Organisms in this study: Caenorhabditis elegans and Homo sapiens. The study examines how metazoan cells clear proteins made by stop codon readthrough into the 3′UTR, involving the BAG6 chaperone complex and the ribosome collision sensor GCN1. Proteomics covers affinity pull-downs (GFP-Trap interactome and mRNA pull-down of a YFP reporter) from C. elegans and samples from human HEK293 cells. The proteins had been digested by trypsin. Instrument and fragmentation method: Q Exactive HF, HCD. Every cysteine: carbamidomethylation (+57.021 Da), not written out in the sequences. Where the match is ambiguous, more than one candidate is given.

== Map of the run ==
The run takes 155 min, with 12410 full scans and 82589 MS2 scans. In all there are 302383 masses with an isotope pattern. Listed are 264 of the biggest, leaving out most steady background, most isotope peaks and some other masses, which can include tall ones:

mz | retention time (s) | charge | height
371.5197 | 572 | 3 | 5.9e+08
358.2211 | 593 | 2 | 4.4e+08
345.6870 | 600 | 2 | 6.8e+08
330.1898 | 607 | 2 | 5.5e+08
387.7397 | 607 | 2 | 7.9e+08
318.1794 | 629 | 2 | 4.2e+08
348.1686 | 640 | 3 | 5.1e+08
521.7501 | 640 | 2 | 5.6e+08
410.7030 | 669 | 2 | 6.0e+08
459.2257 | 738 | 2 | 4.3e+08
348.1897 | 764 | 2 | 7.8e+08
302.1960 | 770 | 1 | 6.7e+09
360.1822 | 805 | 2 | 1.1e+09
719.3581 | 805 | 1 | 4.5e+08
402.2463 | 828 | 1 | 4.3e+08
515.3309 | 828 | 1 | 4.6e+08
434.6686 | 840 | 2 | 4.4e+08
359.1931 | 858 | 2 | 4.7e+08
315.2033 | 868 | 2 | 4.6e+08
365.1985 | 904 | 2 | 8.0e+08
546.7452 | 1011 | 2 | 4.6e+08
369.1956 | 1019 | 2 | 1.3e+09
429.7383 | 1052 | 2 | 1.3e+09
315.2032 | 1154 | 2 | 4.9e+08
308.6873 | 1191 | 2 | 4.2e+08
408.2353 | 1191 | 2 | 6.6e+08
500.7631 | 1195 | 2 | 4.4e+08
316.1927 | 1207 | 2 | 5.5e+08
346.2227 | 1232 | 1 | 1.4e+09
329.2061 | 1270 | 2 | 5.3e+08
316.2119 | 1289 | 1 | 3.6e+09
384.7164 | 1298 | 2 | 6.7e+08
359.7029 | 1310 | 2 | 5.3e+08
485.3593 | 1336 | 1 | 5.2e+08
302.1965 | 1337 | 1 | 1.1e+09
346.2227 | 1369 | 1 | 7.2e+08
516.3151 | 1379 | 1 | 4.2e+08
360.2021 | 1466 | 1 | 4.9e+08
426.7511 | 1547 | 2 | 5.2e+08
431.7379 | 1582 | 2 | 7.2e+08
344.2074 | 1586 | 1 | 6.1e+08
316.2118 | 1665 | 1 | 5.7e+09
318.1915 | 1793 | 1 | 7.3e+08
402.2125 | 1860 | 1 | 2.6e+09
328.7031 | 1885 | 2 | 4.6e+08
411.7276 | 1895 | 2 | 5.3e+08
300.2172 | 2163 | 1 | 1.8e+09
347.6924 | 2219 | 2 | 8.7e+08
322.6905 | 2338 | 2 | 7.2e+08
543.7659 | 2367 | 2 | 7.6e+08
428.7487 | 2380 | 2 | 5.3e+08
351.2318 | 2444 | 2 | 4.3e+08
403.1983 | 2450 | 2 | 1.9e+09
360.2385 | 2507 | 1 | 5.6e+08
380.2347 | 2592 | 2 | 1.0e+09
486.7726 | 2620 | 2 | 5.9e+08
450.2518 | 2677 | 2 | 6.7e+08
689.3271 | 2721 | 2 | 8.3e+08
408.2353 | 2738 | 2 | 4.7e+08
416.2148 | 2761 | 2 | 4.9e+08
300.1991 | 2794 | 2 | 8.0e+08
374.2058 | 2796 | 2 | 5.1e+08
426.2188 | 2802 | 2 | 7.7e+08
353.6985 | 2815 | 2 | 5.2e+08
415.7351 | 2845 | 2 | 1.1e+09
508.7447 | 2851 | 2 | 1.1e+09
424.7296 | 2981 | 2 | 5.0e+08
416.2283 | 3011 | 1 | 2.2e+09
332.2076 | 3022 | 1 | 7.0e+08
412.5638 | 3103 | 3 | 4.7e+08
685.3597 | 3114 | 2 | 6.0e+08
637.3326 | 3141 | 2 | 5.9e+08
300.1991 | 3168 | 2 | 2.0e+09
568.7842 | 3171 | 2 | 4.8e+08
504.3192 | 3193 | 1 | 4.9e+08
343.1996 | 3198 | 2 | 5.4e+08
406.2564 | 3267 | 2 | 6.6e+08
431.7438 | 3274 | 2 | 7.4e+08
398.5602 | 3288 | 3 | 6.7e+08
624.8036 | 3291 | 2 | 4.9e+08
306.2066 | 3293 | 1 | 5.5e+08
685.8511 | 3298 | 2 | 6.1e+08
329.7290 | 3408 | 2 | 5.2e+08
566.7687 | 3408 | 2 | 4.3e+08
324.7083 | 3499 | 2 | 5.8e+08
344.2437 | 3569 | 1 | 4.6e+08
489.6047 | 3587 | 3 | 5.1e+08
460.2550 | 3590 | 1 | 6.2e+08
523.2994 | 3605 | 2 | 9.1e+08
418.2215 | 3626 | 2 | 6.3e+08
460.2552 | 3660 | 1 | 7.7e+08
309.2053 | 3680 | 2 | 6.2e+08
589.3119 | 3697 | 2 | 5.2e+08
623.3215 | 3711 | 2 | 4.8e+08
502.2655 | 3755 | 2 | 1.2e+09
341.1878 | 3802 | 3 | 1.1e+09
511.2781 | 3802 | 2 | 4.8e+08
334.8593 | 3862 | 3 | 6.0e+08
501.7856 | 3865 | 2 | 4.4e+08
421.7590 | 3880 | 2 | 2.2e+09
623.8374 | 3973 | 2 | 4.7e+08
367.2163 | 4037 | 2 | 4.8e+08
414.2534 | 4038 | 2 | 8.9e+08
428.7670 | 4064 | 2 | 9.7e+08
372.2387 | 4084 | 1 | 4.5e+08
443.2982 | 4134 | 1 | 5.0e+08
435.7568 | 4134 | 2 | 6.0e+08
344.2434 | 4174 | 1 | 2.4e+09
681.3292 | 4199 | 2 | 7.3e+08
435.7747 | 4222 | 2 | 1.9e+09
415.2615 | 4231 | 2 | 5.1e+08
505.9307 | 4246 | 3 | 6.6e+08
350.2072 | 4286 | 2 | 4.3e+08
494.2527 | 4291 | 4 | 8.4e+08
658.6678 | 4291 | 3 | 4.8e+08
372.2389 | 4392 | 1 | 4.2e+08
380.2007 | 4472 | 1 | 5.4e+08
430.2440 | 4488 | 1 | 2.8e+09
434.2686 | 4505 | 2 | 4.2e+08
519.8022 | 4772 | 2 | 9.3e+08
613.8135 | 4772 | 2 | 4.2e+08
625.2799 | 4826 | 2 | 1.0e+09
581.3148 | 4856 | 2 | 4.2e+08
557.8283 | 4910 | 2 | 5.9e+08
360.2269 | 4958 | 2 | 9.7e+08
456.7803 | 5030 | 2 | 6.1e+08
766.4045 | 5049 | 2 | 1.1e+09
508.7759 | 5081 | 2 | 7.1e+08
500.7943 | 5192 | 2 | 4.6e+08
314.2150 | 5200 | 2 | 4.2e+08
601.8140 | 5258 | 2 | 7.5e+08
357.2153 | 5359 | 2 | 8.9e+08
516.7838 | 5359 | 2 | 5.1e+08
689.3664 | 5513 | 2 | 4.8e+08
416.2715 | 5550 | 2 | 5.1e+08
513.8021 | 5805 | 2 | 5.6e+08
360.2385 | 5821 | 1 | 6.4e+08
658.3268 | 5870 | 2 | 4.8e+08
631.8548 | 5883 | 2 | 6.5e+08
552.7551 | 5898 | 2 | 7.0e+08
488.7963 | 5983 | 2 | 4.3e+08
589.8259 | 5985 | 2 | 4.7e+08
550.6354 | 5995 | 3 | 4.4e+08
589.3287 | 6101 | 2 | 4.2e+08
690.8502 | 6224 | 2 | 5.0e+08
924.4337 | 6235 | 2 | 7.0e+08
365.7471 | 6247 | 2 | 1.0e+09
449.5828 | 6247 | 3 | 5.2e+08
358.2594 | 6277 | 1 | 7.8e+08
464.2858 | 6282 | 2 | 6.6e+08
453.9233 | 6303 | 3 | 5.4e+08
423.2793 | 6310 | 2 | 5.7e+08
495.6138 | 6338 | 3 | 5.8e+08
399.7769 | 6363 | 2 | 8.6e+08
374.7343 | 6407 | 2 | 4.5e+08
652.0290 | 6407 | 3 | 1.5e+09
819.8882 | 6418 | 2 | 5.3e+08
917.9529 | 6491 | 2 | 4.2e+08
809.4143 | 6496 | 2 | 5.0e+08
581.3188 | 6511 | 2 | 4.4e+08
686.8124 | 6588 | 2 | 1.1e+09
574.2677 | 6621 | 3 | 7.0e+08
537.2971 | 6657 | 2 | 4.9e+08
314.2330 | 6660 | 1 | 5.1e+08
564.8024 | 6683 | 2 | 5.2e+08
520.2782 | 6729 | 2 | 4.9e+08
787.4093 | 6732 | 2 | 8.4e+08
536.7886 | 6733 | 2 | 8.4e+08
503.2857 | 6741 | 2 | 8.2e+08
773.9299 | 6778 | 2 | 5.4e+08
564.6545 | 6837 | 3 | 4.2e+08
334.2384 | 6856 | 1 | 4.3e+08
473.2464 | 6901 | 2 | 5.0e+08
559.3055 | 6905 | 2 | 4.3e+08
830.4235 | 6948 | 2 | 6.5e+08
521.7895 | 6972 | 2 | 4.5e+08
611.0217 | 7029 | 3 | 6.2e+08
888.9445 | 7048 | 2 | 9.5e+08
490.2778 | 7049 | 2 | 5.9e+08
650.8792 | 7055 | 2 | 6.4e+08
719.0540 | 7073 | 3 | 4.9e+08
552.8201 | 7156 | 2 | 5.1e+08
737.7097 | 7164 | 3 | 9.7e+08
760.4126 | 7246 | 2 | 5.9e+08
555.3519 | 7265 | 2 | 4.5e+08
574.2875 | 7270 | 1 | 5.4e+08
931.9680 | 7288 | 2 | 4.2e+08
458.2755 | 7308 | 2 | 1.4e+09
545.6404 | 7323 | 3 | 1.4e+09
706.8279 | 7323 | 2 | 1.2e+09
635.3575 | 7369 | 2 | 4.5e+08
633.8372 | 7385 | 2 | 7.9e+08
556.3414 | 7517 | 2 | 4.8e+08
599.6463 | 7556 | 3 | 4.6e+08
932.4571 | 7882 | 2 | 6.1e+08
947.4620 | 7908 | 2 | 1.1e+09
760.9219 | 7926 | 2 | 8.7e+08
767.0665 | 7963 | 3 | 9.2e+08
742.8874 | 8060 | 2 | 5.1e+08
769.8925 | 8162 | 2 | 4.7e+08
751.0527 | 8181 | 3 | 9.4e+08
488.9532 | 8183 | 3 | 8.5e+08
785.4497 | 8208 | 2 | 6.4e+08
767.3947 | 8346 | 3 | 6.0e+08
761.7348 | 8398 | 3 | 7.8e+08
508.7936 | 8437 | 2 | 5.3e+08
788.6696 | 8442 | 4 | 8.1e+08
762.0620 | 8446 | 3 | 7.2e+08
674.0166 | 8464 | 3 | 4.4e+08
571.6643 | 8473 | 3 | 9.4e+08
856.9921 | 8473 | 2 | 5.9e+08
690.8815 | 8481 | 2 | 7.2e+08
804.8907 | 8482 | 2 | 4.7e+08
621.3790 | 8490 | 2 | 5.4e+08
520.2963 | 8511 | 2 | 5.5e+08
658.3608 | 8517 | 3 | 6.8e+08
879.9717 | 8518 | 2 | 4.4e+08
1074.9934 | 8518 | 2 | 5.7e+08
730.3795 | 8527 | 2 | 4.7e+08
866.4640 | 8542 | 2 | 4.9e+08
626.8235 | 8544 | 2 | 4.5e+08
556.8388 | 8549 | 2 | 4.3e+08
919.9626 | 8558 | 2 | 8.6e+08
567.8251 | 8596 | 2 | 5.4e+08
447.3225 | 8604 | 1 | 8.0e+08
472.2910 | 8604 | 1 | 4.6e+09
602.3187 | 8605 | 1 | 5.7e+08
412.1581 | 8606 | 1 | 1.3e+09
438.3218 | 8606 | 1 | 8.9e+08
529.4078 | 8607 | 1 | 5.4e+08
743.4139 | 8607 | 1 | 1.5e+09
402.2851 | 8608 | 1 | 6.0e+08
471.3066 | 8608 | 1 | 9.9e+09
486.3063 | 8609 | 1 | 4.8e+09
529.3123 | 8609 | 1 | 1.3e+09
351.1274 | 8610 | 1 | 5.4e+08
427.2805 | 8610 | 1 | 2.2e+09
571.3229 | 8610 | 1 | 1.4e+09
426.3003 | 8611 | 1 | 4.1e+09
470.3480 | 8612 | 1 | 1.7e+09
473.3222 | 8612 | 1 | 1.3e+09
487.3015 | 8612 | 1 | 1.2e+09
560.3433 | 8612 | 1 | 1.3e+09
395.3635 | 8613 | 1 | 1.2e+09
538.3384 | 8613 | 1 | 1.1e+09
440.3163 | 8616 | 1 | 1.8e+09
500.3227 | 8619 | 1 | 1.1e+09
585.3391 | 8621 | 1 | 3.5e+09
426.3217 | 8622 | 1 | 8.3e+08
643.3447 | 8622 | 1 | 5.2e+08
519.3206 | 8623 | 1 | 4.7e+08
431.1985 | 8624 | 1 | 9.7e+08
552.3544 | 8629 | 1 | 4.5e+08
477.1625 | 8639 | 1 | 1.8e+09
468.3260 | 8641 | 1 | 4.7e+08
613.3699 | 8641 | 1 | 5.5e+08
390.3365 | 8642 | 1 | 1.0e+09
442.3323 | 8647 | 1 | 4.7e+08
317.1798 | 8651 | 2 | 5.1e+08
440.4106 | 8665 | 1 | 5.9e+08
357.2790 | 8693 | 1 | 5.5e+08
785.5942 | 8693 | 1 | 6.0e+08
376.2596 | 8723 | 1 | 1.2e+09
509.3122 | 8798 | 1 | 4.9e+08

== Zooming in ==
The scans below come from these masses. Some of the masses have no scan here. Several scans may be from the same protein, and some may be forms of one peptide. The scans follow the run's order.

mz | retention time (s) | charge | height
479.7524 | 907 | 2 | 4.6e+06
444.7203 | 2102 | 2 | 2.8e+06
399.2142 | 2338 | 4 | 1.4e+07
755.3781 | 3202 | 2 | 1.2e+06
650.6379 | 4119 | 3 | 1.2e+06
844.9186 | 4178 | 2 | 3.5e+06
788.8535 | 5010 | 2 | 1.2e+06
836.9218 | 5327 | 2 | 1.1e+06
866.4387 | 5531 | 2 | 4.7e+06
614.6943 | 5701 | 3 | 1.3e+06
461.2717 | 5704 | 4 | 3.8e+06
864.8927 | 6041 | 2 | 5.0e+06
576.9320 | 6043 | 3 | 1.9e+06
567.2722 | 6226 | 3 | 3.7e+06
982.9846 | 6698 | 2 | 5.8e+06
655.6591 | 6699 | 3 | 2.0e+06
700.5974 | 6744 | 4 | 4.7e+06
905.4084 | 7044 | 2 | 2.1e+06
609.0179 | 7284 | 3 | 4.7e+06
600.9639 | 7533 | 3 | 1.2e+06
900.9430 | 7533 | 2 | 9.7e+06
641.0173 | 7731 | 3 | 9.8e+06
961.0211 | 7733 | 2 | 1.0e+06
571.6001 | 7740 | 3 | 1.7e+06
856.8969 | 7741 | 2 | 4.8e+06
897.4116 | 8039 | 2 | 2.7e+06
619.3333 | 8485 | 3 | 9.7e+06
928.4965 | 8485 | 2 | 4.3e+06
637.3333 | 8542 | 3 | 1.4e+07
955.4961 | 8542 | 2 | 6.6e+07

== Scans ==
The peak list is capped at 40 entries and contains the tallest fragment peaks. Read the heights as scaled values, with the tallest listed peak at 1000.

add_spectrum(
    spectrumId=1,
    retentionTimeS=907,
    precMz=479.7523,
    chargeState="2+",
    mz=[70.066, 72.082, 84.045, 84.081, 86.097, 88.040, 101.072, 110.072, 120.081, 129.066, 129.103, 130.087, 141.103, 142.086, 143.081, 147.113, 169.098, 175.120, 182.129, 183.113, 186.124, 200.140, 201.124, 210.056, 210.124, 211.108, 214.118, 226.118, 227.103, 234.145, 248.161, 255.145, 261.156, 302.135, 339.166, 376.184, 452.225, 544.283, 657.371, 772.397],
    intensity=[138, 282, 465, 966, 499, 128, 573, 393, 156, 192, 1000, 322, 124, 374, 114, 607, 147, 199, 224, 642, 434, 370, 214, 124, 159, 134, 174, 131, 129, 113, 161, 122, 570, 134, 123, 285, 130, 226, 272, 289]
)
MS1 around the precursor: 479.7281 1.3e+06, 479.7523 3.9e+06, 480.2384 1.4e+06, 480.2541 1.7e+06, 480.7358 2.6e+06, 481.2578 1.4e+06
Interpretation: QVQNLN(deam)NK
Assignment confidence: low, 60%
Runners-up: other, low, 40%
Protein: Probable clathrin heavy chain 1 (chc-1, P34574), if the peptide is right
Peak assignments: 72.08 (imm V); 84.05 (imm Q-NH3); 84.08 (imm K-NH3); 86.10 (imm L/I); 101.07 (a1); 129.10 (y1-H2O); 130.09 (y1-NH3); 147.11 (y1); 200.14 (a2); 210.12 (b2-H2O); 211.11 (b2-NH3); 261.16 (y2); 339.17 (b3-NH3); 376.18 (y3); 452.23 (b4-H2O)

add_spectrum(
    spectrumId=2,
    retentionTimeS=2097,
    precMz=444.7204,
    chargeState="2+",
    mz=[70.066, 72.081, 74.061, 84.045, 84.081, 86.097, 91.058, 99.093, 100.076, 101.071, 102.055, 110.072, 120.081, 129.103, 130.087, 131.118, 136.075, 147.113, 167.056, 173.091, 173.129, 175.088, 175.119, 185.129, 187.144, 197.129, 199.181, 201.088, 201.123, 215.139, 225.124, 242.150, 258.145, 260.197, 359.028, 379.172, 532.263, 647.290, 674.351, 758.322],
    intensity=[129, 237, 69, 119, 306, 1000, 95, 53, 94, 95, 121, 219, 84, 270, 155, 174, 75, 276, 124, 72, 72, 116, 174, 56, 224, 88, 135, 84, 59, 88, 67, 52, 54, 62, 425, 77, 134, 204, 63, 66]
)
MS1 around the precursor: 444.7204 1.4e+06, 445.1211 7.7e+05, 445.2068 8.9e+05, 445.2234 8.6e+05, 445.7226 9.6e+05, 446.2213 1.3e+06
Interpretation: not identified

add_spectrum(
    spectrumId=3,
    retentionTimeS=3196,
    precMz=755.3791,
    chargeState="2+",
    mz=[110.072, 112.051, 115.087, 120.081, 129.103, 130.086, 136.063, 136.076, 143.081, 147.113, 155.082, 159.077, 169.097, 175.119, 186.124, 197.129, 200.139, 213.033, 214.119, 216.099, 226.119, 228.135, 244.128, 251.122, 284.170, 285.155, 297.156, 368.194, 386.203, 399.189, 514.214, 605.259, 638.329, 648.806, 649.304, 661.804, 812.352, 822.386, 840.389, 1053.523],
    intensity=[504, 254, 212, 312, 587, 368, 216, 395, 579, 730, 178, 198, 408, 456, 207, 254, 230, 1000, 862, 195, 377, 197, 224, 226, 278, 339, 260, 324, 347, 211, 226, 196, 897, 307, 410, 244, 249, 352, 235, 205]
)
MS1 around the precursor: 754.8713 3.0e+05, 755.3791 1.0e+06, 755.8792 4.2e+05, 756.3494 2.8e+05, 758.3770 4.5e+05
Interpretation: AAAATANVW(ox)PEQHK
Assignment confidence: moderate, 75%
Runners-up: other, very low, 25%
Protein: GILT-like protein F37H8.5 (F37H8.5, O17861), if the peptide is right
Peak assignments: 110.07 (imm H); 115.09 (a2); 129.10 (y1-H2O); 130.09 (y1-NH3); 143.08 (b2); 147.11 (y1); 186.12 (a3); 214.12 (b3); 226.12 (AAT-H2O internal); 244.13 (AAT internal); 284.17 (y2); 285.16 (b4); 368.19 (b5-H2O); 386.20 (b5); 638.33 (y5); 822.39 (y6-H2O)

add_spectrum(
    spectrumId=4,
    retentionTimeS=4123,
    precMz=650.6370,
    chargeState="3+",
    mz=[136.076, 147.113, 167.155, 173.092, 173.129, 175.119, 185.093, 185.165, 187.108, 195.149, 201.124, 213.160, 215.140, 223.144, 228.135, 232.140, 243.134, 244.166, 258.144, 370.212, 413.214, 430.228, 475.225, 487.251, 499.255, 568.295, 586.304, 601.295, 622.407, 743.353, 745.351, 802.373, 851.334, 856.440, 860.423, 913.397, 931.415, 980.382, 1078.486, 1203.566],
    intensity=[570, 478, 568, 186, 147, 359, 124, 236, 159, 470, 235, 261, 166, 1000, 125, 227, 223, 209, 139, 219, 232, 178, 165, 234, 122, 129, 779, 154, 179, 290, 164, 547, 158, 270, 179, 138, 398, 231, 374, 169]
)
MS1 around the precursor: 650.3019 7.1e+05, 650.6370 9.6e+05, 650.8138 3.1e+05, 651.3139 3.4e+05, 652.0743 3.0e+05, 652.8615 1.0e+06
Interpretation: NM(ox)DRPIIIECYDHEK isolated at M+1
Assignment confidence: moderate, 75%
Runners-up: NMDRP(ox)IIIECYDHEK isolated at M+1, very low, 10%
Protein: Nicotinic receptor-associated protein 1 (gem-4, Q22422)
Peak assignments for the first candidate: 136.08 (imm Y); 147.11 (y1); 258.14 (y2-H2O); 413.21 (y3); 743.35 (b6); 851.33 (y6); 856.44 (b7); 980.38 (y7)

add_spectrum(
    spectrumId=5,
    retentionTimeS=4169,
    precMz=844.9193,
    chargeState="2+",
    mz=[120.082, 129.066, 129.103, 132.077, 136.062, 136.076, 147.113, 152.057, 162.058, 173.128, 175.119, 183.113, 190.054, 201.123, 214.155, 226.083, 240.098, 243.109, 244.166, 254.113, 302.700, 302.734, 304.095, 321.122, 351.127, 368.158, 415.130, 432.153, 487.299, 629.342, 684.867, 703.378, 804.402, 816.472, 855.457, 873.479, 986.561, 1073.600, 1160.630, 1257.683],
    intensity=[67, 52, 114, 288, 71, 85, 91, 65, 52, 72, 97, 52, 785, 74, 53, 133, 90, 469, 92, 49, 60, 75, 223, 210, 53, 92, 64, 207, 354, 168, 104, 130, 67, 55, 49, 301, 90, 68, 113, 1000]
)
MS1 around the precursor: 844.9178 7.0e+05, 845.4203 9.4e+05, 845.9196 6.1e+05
Interpretation: (ac)-M(ox)NQPSSLGLTDSRPK
Assignment confidence: very high, 99%
Runners-up: none
Protein: Nicotinic receptor-associated protein 1 (gem-4, Q22422)
Peak assignments: 129.10 (y1-H2O); 147.11 (y1); 162.06 (a1); 173.13 (SL-CO internal); 183.11 (SL-H2O internal); 190.05 (b1); 201.12 (SL internal); 240.10 (b2-CH4SO); 243.11 (NQ internal); 244.17 (y2); 304.10 (b2); 368.16 (b3-CH4SO); 415.13 (b3-NH3); 432.15 (b3); 487.30 (y4); 629.34 (y12++); 684.87 (y13-NH3++); 703.38 (y6); 816.47 (y7); 855.46 (y8-H2O); 873.48 (y8); 986.56 (y9); 1073.60 (y10); 1160.63 (y11); 1257.68 (y12)

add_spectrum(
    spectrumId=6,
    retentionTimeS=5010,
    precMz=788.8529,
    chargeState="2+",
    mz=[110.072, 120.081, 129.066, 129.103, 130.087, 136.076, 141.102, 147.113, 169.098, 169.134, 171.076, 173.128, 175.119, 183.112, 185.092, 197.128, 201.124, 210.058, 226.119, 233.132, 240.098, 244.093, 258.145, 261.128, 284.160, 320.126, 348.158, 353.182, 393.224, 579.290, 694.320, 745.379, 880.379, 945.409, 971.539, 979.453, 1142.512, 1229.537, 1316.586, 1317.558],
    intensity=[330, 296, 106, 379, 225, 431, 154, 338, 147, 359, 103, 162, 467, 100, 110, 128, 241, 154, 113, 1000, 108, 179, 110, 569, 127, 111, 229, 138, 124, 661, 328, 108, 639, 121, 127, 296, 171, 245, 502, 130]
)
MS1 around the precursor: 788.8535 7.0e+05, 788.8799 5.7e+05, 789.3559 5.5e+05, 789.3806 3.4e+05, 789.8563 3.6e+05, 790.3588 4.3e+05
Interpretation: unknown

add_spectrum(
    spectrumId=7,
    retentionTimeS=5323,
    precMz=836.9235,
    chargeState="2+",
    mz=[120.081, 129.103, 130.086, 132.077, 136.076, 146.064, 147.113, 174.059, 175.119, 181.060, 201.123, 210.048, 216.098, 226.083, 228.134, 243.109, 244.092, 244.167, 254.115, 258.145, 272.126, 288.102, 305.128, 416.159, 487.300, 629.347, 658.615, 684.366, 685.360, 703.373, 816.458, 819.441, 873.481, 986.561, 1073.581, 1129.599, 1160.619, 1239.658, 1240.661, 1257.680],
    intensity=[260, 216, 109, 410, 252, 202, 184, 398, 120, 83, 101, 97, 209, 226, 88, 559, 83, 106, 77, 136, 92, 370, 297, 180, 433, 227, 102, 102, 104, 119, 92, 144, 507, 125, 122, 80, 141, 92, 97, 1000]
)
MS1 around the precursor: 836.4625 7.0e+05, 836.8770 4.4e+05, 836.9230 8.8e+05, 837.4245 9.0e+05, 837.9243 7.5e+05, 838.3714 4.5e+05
Against scan 5, this peptide measures about 15.99 Da lighter. Recurring here: scan 5's y6, y7, y8, y9, y10, y11, y12 and y12++. Moved by the same mass: that scan's b1 to 174.06, b2 to 288.10, b3 to 416.16.
Interpretation: (ac)-MNQPSSLGLTDSRPK
Assignment confidence: very high, 99%
Runners-up: none
Protein: Nicotinic receptor-associated protein 1 (gem-4, Q22422)
Peak assignments: 129.10 (y1-H2O); 130.09 (y1-NH3); 146.06 (a1); 147.11 (y1); 174.06 (b1); 201.12 (SL internal); 243.11 (NQ internal); 244.17 (y2); 254.12 (PSS-H2O internal); 258.15 (SLG internal); 272.13 (PSS internal); 288.10 (b2); 416.16 (b3); 487.30 (y4); 629.35 (y12++); 684.37 (y13-H2O++); 685.36 (y6-H2O); 703.37 (y6); 816.46 (y7); 873.48 (y8); 986.56 (y9); 1073.58 (y10); 1160.62 (y11); 1239.66 (y12-H2O); 1240.66 (y12-NH3); 1257.68 (y12)

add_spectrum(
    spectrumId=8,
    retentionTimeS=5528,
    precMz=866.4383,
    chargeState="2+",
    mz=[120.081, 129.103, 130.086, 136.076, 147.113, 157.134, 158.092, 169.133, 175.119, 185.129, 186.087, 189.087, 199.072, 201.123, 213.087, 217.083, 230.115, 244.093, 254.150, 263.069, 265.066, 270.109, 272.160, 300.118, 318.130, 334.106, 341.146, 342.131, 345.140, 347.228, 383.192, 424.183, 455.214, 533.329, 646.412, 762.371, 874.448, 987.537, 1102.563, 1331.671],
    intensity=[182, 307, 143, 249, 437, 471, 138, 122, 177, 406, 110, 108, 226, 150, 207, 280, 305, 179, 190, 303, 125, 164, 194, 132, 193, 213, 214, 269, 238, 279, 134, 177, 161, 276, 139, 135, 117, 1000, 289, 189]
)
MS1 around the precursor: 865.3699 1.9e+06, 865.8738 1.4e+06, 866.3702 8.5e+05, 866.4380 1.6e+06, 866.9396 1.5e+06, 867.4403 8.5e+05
Interpretation: ALSETQDPEDISVTVK
Assignment confidence: very high, 99%
Runners-up: none
Protein: Probable clathrin heavy chain 1 (chc-1, P34574)
Peak assignments: 129.10 (y1-H2O); 130.09 (y1-NH3); 147.11 (y1); 157.13 (a2); 185.13 (b2); 189.09 (SE-CO internal); 199.07 (SE-H2O internal); 201.12 (LS internal); 213.09 (DP internal); 217.08 (SE internal); 230.12 (TQ internal); 244.09 (QD internal); 254.15 (b3-H2O); 272.16 (b3); 300.12 (SET-H2O internal); 318.13 (SET internal); 341.15 (QDP internal); 342.13 (DPE internal); 345.14 (TQD internal); 347.23 (y3); 383.19 (b4-H2O); 455.21 (PEDI internal); 533.33 (y5); 646.41 (y6); 987.54 (y9); 1102.56 (y10); 1331.67 (y12)

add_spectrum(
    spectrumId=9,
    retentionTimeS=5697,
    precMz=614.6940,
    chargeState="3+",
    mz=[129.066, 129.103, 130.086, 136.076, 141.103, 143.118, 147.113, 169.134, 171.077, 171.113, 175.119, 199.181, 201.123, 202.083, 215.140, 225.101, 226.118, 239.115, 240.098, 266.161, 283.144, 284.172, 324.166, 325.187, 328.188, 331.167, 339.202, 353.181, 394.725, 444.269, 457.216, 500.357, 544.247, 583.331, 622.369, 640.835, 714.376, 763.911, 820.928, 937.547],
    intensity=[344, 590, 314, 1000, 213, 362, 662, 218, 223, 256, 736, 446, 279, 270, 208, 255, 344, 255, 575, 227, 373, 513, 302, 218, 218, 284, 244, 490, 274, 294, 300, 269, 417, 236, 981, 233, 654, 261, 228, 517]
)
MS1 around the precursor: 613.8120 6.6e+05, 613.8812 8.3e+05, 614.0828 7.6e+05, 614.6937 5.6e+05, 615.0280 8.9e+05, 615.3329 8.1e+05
Interpretation: QQLIVSHVTTIPQIHK
Assignment confidence: high, 90%
Runners-up: none
Protein: Late endosomal/lysosomal adaptor and MAPK and MTOR activator 5 (lmtr-3, Q8WQG5)
Peak assignments: 129.10 (y1-H2O); 130.09 (y1-NH3); 147.11 (y1); 239.12 (b2-H2O); 240.10 (b2-NH3); 266.16 (y2-H2O); 284.17 (y2); 324.17 (VSH internal); 339.20 (IPQ internal); 353.18 (b3-NH3); 394.73 (b7-H2O++); 622.37 (y5); 937.55 (y8)

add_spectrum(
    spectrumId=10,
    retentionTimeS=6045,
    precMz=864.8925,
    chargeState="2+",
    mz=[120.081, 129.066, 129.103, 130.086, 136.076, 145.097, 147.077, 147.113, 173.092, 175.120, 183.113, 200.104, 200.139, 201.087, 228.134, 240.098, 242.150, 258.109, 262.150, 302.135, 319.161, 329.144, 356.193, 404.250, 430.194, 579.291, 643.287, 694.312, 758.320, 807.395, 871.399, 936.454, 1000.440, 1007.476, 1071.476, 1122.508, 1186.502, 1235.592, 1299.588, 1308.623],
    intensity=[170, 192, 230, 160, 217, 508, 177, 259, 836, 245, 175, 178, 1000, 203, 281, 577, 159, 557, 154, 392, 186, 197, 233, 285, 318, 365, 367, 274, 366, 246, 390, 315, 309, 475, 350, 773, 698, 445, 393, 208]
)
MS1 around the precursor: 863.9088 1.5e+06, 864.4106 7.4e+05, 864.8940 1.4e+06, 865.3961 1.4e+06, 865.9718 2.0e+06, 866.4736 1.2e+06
Interpretation: TAEQLDAELDAYM(ox)SR
Assignment confidence: very high, 99%
Runners-up: none
Protein: Chromatin target of PRMT1 protein C-terminal domain-containing protein (aly-2, O62183)
Peak assignments: 136.08 (imm Y); 145.10 (a2); 173.09 (b2); 175.12 (y1); 262.15 (y2); 302.14 (b3); 329.14 (AEQ internal); 430.19 (b4); 579.29 (y5-CH4SO); 643.29 (y5); 694.31 (y6-CH4SO); 758.32 (y6); 807.40 (y7-CH4SO); 871.40 (y7); 1000.44 (y8); 1007.48 (y9-CH4SO); 1071.48 (y9); 1122.51 (y10-CH4SO); 1186.50 (y10); 1235.59 (y11-CH4SO); 1299.59 (y11)

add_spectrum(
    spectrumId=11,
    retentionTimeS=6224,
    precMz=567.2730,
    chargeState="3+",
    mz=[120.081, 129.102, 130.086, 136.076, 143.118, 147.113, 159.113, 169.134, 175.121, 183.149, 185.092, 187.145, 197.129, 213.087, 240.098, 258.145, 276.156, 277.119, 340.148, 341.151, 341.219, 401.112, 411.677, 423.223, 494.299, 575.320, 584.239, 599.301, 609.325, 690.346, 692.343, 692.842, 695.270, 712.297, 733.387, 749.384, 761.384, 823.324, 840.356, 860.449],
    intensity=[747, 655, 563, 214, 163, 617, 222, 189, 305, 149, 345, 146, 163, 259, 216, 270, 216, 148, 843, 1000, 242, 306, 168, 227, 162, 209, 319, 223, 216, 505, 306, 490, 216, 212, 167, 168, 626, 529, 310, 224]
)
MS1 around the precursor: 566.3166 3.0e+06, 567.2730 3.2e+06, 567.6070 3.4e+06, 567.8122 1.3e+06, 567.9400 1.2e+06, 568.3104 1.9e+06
Interpretation: KVEFADAVQQ(deam)CFEK
Assignment confidence: moderate, 80%
Runners-up: other, very low, 20%
Protein: GILT-like protein F37H8.5 (F37H8.5, O17861), if the peptide is right
Peak assignments: 120.08 (imm F); 129.10 (y1-H2O); 130.09 (y1-NH3); 147.11 (y1); 258.15 (y2-H2O); 276.16 (y2); 277.12 (EF internal); 411.68 (y6-H2O++); 423.22 (y3); 575.32 (b5); 690.35 (b6); 695.27 (y5-NH3); 712.30 (y5); 733.39 (a7); 761.38 (b7); 823.32 (y6-NH3); 840.36 (y6); 860.45 (b8)

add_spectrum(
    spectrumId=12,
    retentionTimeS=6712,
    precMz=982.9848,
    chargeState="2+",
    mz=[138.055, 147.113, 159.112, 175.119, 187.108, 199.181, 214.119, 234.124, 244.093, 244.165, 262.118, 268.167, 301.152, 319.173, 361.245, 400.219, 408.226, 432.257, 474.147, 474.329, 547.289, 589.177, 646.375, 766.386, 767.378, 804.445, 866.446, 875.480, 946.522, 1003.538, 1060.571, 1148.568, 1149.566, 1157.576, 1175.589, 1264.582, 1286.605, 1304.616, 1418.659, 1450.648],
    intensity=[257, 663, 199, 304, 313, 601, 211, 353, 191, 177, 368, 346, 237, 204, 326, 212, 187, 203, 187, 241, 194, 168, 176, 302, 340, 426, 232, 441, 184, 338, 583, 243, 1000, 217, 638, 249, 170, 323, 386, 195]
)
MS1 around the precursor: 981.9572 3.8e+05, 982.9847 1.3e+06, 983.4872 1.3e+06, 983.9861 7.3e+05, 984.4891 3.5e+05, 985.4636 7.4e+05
Interpretation: VSVNFNEN(deam)GGAAGTGDITLK
Assignment confidence: very high, 99%
Runners-up: none
Protein: Chromatin target of PRMT1 protein C-terminal domain-containing protein (aly-2, O62183)
Peak assignments: 147.11 (y1); 159.11 (a2); 187.11 (b2); 214.12 (VN internal); 234.12 (NF-CO internal); 244.09 (NE internal); 262.12 (NF internal); 268.17 (b3-H2O); 301.15 (SVN internal); 361.25 (y3); 400.22 (b4); 474.33 (y4); 547.29 (b5); 646.38 (y6); 804.45 (y8); 875.48 (y9); 946.52 (y10); 1003.54 (y11); 1060.57 (y12); 1157.58 (y13-H2O); 1175.59 (y13); 1418.66 (y15)

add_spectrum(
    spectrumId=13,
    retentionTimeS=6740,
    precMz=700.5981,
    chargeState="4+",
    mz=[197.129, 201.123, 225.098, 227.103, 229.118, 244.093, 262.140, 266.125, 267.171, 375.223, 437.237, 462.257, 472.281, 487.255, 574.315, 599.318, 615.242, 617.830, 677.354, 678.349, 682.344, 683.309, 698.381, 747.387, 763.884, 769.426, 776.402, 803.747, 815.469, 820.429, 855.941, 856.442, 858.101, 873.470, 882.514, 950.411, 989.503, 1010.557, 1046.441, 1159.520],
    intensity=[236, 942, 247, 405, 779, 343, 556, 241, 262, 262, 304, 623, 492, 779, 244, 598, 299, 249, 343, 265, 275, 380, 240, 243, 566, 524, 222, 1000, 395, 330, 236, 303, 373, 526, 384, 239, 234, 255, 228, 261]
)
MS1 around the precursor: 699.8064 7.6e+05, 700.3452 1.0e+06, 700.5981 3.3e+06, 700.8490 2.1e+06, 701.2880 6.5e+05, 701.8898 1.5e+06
Interpretation: LDMGGHQTTFALYESHQIAVHSIDK isolated at M+1
Assignment confidence: very high, 99%
Runners-up: none
Protein: Late endosomal/lysosomal adaptor and MAPK and MTOR activator 5 (lmtr-3, Q8WQG5)
Peak assignments: 201.12 (a2); 225.10 (SH internal); 229.12 (b2); 262.14 (y2); 266.13 (HQ internal); 375.22 (y3); 462.26 (y4); 574.32 (y10++); 599.32 (y5); 617.83 (y11++); 682.34 (y12++); 698.38 (y6); 763.88 (y13++); 769.43 (y7); 820.43 (y14++); 855.94 (y15++); 856.44 (y15++ 13C); 882.51 (y8); 950.41 (b17-NH3++); 1010.56 (y9); 1159.52 (b11)

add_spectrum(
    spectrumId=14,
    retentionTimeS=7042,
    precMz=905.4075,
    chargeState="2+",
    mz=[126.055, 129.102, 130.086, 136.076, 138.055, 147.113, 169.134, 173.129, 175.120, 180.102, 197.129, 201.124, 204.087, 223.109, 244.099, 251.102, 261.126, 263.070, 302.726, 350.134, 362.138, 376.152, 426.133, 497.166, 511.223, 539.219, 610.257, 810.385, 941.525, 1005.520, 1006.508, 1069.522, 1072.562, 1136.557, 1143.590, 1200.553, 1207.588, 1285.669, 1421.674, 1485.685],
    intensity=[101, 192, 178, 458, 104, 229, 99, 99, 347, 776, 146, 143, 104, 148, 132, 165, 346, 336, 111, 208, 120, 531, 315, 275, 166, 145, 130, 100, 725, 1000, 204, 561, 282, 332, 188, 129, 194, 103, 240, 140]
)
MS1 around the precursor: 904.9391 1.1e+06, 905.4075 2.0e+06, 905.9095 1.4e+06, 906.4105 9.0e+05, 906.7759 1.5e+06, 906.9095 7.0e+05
Interpretation: IM(ox)DYAMPYM(diox)IQVMR
Assignment confidence: very low, 25%
Runners-up: IM(ox)DYAMPYMIQVM(diox)R, very low, 15%; other, low, 60%
Protein: Probable clathrin heavy chain 1 (chc-1, P34574), if the peptide is right
Peak assignments for the first candidate: 136.08 (imm Y); 175.12 (y1); 197.13 (b2-CH4SO); 261.13 (b2); 350.13 (DYA internal); 376.15 (b3); 426.13 (M(ox)DY internal); 511.22 (a4); 539.22 (b4); 610.26 (b5); 1069.52 (y8); 1200.55 (y9)

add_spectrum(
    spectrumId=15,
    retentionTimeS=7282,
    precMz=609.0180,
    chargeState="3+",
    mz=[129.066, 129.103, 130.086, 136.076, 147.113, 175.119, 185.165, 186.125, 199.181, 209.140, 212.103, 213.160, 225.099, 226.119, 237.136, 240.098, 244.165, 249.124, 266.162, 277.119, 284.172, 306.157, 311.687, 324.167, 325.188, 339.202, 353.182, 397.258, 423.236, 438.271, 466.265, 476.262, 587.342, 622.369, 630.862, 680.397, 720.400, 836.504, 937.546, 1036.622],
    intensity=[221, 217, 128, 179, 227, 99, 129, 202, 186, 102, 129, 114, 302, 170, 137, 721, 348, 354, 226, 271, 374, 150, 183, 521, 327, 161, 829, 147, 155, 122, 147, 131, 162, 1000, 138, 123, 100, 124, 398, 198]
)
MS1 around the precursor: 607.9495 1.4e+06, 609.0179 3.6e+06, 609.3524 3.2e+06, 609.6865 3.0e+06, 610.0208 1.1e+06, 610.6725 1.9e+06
Compared with scan 9, the neutral mass is about 17.03 Da lighter. Shared peaks include scan 9's y1, y2, y5 and y8.
Interpretation: (pyro)-QQLIVSHVTTIPQIHK
Assignment confidence: very high, 99%
Runners-up: none
Protein: Late endosomal/lysosomal adaptor and MAPK and MTOR activator 5 (lmtr-3, Q8WQG5)
Peak assignments: 129.10 (y1-H2O); 130.09 (y1-NH3); 147.11 (y1); 185.17 (IV-CO internal); 209.14 (HV-CO internal); 212.10 (a2); 213.16 (IV internal); 225.10 (SH internal); 226.12 (PQ internal); 237.14 (HV internal); 240.10 (b2); 266.16 (y2-H2O); 284.17 (y2); 306.16 (VSH-H2O internal); 311.69 (y5++); 324.17 (VSH internal); 325.19 (a3); 339.20 (IPQ internal); 353.18 (b3); 397.26 (y3); 423.24 (VSHV internal); 438.27 (a4); 466.27 (b4); 476.26 (PQIH internal); 587.34 (y10++); 622.37 (y5); 630.86 (y11++); 680.40 (y12++); 836.50 (y7); 937.55 (y8); 1036.62 (y9)

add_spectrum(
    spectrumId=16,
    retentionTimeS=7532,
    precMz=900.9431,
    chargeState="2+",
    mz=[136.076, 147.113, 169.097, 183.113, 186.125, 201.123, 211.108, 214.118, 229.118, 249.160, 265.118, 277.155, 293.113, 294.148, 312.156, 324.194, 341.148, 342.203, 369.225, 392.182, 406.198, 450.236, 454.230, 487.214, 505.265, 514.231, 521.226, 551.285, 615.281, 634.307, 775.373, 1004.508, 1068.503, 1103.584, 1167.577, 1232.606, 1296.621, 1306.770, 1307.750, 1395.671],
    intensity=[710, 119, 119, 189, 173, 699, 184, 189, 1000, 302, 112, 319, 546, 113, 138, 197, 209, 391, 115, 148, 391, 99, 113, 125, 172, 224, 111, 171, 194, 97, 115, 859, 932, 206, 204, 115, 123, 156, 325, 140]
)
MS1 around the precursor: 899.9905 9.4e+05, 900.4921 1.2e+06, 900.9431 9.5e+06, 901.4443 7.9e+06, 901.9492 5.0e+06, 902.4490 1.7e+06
Interpretation: EVLYEVPDQLTGYM(ox)K
Assignment confidence: very high, 99%
Runners-up: none
Protein: Nicotinic receptor-associated protein 1 (gem-4, Q22422)
Peak assignments: 136.08 (imm Y); 147.11 (y1); 201.12 (a2); 211.11 (b2-H2O); 229.12 (b2); 249.16 (LY-CO internal); 265.12 (YE-CO internal); 277.16 (LY internal); 293.11 (YE internal); 294.15 (y2); 312.16 (VPD internal); 324.19 (b3-H2O); 341.15 (PDQ internal); 342.20 (b3); 392.18 (YEV internal); 406.20 (LYE internal); 450.24 (y4-CH4SO); 454.23 (PDQL internal); 505.27 (b4); 514.23 (y4); 551.29 (y5-CH4SO); 615.28 (y5); 634.31 (b5); 1004.51 (y9-CH4SO); 1068.50 (y9); 1167.58 (y10); 1296.62 (y11); 1395.67 (y12-CH4SO)

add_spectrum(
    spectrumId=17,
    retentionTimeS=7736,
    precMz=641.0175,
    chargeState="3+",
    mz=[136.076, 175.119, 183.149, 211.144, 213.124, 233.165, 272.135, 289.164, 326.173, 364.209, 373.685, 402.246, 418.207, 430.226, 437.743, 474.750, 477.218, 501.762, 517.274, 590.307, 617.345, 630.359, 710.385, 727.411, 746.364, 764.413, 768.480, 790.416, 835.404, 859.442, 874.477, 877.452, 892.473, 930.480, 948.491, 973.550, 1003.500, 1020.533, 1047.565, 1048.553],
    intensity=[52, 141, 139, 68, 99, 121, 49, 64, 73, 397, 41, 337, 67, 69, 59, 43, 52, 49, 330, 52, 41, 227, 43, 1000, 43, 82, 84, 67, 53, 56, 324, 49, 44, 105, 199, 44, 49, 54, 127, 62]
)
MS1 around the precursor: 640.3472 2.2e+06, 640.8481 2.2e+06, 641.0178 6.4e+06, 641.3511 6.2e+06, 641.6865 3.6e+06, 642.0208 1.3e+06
Interpretation: LPNHQTVSAVFPLDLNR
Assignment confidence: very high, 99%
Runners-up: none
Protein: Nicotinic receptor-associated protein 1 (gem-4, Q22422)
Peak assignments: 175.12 (y1); 183.15 (a2); 211.14 (b2); 272.14 (y2-NH3); 289.16 (y2); 326.17 (PLD internal); 364.21 (y6++); 402.25 (y3); 430.23 (b8-H2O++); 437.74 (y7++); 474.75 (b9++); 477.22 (PNHQ internal); 517.27 (y4); 590.31 (b5); 630.36 (y5); 710.39 (y6-NH3); 727.41 (y6); 790.42 (b7); 859.44 (b8-H2O); 874.48 (y7); 877.45 (b8); 930.48 (b9-H2O); 948.49 (b9); 973.55 (y8); 1047.57 (b10)

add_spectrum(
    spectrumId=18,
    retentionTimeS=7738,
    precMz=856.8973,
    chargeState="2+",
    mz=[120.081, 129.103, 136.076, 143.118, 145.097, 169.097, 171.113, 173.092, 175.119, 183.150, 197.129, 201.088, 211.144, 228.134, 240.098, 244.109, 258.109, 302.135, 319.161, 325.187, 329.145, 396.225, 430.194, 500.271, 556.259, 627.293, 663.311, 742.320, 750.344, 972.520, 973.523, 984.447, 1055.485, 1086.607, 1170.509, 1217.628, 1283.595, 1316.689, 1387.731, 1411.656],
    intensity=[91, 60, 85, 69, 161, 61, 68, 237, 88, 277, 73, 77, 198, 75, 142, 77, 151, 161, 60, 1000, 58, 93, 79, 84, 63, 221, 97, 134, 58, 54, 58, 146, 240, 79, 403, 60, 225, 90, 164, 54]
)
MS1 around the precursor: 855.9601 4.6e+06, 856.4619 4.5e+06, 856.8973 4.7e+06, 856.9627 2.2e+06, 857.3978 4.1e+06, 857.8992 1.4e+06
Relative to scan 10, the neutral mass is about 15.99 Da lighter. The peaks in common include that scan's b2, b3, b4 and y1. Shifted by that mass: scan 10's y5 to 627.29, y6 to 742.32, y8 to 984.45, y9 to 1055.49, y10 to 1170.51.
Interpretation: TAEQLDAELDAYMSR
Assignment confidence: very high, 99%
Runners-up: none
Protein: Chromatin target of PRMT1 protein C-terminal domain-containing protein (aly-2, O62183)
Peak assignments: 136.08 (imm Y); 145.10 (a2); 173.09 (b2); 175.12 (y1); 201.09 (AE internal); 240.10 (EQ-H2O internal); 258.11 (EQ internal); 302.14 (b3); 329.15 (AEQ internal); 430.19 (b4); 556.26 (y4); 627.29 (y5); 742.32 (y6); 984.45 (y8); 1055.49 (y9); 1170.51 (y10); 1283.60 (y11); 1411.66 (y12)

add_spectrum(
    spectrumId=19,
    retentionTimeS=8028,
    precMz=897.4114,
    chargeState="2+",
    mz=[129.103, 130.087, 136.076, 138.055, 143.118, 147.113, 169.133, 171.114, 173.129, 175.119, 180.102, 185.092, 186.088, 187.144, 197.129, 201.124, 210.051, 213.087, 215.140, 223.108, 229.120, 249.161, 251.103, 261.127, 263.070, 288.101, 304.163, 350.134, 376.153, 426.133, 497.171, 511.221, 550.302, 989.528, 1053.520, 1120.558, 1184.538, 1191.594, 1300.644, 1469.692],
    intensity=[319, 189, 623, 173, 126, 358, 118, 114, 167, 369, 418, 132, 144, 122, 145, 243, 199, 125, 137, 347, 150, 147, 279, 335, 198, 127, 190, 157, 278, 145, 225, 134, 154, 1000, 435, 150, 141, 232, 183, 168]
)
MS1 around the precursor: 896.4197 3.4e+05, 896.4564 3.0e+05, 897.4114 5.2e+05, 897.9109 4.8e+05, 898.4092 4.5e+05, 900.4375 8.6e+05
Interpretation: IM(ox)DYAMPYM(ox)IQVMR
Assignment confidence: moderate, 65%
Runners-up: IM(ox)DYAMPYMIQVM(ox)R, very low, 20%
Protein: Probable clathrin heavy chain 1 (chc-1, P34574)
Peak assignments for the first candidate: 136.08 (imm Y); 175.12 (y1); 197.13 (b2-CH4SO); 261.13 (b2); 350.13 (DYA internal); 376.15 (b3); 426.13 (M(ox)DY internal); 497.17 (M(ox)DYA internal); 989.53 (y8-CH4SO); 1053.52 (y8); 1120.56 (y9-CH4SO); 1191.59 (y10-CH4SO); 1469.69 (y12-CH4SO)

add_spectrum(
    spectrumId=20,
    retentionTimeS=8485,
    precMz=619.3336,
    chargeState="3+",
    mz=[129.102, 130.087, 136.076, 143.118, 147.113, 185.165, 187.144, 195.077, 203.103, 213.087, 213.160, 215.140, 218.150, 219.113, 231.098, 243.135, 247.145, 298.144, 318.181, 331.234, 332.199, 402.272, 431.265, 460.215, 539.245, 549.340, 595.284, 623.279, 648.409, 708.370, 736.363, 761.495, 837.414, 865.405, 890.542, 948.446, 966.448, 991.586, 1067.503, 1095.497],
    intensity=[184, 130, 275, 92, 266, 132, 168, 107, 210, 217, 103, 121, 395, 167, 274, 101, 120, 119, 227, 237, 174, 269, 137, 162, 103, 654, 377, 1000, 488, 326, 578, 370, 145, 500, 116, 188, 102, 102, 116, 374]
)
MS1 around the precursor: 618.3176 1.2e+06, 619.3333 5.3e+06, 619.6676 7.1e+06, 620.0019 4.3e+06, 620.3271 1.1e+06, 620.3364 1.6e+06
Interpretation: SRESYIETELVFALAK
Assignment confidence: very high, 99%
Runners-up: none
Protein: Probable clathrin heavy chain 1 (chc-1, P34574)
Peak assignments: 129.10 (y1-H2O); 130.09 (y1-NH3); 136.08 (imm Y); 147.11 (y1); 185.17 (LV-CO internal); 203.10 (ET-CO internal); 213.09 (ET-H2O internal); 213.16 (LV internal); 215.14 (IE-CO internal); 218.15 (y2); 219.11 (FA internal); 231.10 (ET internal); 243.14 (IE internal); 247.15 (VF internal); 318.18 (VFA internal); 331.23 (y3); 332.20 (FAL internal); 402.27 (y4); 431.27 (LVFA internal); 460.22 (b4); 539.25 (b9-H2O++); 549.34 (y5); 595.28 (a5); 623.28 (b5); 648.41 (y6); 708.37 (a6); 736.36 (b6); 761.50 (y7); 837.41 (a7); 865.41 (b7); 890.54 (y8); 948.45 (b8-H2O); 966.45 (b8); 991.59 (y9); 1067.50 (a9); 1095.50 (b9)

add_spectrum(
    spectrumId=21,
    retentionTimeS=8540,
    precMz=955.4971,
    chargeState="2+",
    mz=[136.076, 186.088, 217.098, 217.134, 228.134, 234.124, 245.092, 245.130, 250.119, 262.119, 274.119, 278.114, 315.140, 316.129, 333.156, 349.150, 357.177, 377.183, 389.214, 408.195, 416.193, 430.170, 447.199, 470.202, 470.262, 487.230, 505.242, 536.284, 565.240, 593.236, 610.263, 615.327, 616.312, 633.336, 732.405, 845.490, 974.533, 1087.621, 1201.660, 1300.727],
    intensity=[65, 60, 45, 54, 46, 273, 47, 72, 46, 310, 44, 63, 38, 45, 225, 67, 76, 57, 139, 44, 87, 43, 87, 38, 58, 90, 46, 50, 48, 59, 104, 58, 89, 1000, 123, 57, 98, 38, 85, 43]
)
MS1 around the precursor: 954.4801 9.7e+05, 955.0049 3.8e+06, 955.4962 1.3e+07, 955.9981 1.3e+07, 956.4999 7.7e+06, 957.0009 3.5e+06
Interpretation: NFANYVNIELVPFGNAK
Assignment confidence: very high, 99%
Runners-up: none
Protein: GILT-like protein F37H8.5 (F37H8.5, O17861)
Peak assignments: 136.08 (imm Y); 186.09 (AN internal); 217.13 (PF-CO internal); 228.13 (NI internal); 234.12 (a2); 245.09 (b2-NH3); 245.13 (PF internal); 250.12 (NY-CO internal); 262.12 (b2); 278.11 (NY internal); 316.13 (b3-NH3); 333.16 (b3); 349.15 (ANY internal); 357.18 (NIE internal); 377.18 (NYV internal); 389.21 (y4); 416.19 (PFGN internal); 430.17 (b4-NH3); 447.20 (b4); 470.26 (NIEL internal); 487.23 (PFGNA internal); 536.28 (y5); 593.24 (b5-NH3); 610.26 (b5); 616.31 (y6-NH3); 633.34 (y6); 732.41 (y7); 845.49 (y8); 974.53 (y9); 1087.62 (y10); 1201.66 (y11); 1300.73 (y12)

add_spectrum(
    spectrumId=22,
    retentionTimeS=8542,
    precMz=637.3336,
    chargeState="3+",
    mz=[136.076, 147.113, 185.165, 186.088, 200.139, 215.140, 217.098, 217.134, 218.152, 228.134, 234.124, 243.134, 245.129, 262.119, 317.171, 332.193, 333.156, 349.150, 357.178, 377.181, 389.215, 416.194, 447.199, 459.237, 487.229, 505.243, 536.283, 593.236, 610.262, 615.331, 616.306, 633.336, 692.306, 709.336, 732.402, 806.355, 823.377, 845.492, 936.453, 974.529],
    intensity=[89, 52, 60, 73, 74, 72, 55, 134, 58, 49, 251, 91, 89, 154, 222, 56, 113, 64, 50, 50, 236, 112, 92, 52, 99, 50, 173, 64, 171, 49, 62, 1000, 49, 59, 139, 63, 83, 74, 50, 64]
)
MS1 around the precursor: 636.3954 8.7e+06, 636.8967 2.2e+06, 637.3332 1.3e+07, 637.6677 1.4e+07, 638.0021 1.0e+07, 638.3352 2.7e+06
The same neutral mass as scan 21, in a different charge state and at about the same time. Recurring here: that scan's b4, b5, y4, y5, y6, y7, y8 and y9.
Interpretation: NFANYVNIELVPFGNAK
Assignment confidence: very high, 99%
Runners-up: none
Protein: GILT-like protein F37H8.5 (F37H8.5, O17861)
Peak assignments: 136.08 (imm Y); 147.11 (y1); 186.09 (AN internal); 200.14 (y2-H2O); 215.14 (IE-CO internal); 217.13 (PF-CO internal); 218.15 (y2); 228.13 (NI internal); 234.12 (a2); 243.13 (IE internal); 245.13 (PF internal); 262.12 (b2); 317.17 (y6++); 332.19 (y3); 333.16 (b3); 349.15 (ANY internal); 357.18 (NIE internal); 377.18 (NYV internal); 389.22 (y4); 416.19 (PFGN internal); 447.20 (b4); 487.23 (PFGNA internal); 536.28 (y5); 593.24 (b5-NH3); 610.26 (b5); 616.31 (y6-NH3); 633.34 (y6); 692.31 (b6-NH3); 709.34 (b6); 732.40 (y7); 806.36 (b7-NH3); 823.38 (b7); 845.49 (y8); 936.45 (b8); 974.53 (y9)

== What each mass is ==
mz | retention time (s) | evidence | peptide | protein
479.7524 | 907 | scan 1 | QVQNLN(deam)NK (uncertain) | chc-1, if the peptide is right
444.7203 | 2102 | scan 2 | unlabelled | -
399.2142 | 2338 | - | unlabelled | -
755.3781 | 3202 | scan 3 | AAAATANVW(ox)PEQHK (uncertain) | F37H8.5, if the peptide is right
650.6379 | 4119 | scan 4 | NM(ox)DRPIIIECYDHEK isolated at M+1 (site uncertain) | gem-4
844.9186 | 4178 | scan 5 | (ac)-M(ox)NQPSSLGLTDSRPK | gem-4
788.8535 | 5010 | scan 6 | unlabelled | -
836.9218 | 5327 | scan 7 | (ac)-MNQPSSLGLTDSRPK | gem-4
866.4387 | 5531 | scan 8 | ALSETQDPEDISVTVK | chc-1
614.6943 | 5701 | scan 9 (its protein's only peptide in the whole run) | QQLIVSHVTTIPQIHK | lmtr-3 (rests on one peptide)
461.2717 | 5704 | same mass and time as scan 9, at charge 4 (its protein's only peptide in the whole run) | QQLIVSHVTTIPQIHK | lmtr-3 (rests on one peptide)
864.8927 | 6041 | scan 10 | TAEQLDAELDAYM(ox)SR | aly-2
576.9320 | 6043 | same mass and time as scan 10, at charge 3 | TAEQLDAELDAYM(ox)SR | aly-2
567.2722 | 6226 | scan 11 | KVEFADAVQQ(deam)CFEK (uncertain) | F37H8.5, if the peptide is right
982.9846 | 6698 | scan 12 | VSVNFNEN(deam)GGAAGTGDITLK | aly-2
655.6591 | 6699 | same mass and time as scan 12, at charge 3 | VSVNFNEN(deam)GGAAGTGDITLK | aly-2
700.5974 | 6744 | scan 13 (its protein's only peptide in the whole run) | LDMGGHQTTFALYESHQIAVHSIDK isolated at M+1 | lmtr-3 (rests on one peptide)
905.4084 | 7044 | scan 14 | IM(ox)DYAMPYM(diox)IQVMR (only a guess) | chc-1, if the peptide is right
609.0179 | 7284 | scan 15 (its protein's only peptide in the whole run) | (pyro)-QQLIVSHVTTIPQIHK | lmtr-3 (rests on one peptide)
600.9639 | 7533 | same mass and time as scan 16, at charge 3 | EVLYEVPDQLTGYM(ox)K | gem-4
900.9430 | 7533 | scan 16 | EVLYEVPDQLTGYM(ox)K | gem-4
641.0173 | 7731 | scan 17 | LPNHQTVSAVFPLDLNR | gem-4
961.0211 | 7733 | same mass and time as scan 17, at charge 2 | LPNHQTVSAVFPLDLNR | gem-4
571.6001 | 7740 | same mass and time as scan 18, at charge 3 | TAEQLDAELDAYMSR | aly-2
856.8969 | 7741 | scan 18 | TAEQLDAELDAYMSR | aly-2
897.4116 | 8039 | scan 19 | IM(ox)DYAMPYM(ox)IQVMR (site uncertain) | chc-1
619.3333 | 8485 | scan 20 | SRESYIETELVFALAK | chc-1
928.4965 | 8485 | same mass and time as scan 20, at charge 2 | SRESYIETELVFALAK | chc-1
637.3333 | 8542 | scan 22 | NFANYVNIELVPFGNAK | F37H8.5
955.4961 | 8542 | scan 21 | NFANYVNIELVPFGNAK | F37H8.5

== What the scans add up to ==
- Scans 4, 5, 7, 16 and 17: 4 peptides of Nicotinic receptor-associated protein 1 (gem-4, Q22422). These scans cover residues 1-15, 241-255, 390-406 and 552-566 of its 625 residues.
- Scans 8, 19 and 20: 3 peptides of Probable clathrin heavy chain 1 (chc-1, P34574). These scans cover residues 980-995, 1166-1181 and 1593-1606 of its 1681 residues. Scans 1 and 14 may belong here too.
- Scans 9, 13 and 15: 2 peptides of Late endosomal/lysosomal adaptor and MAPK and MTOR activator 5 (lmtr-3, Q8WQG5). These scans cover residues 46-86 of its 145 residues.
- Scans 10, 12 and 18: 2 peptides of Chromatin target of PRMT1 protein C-terminal domain-containing protein (aly-2, O62183). These scans cover residues 108-127 and 211-225 of its 227 residues.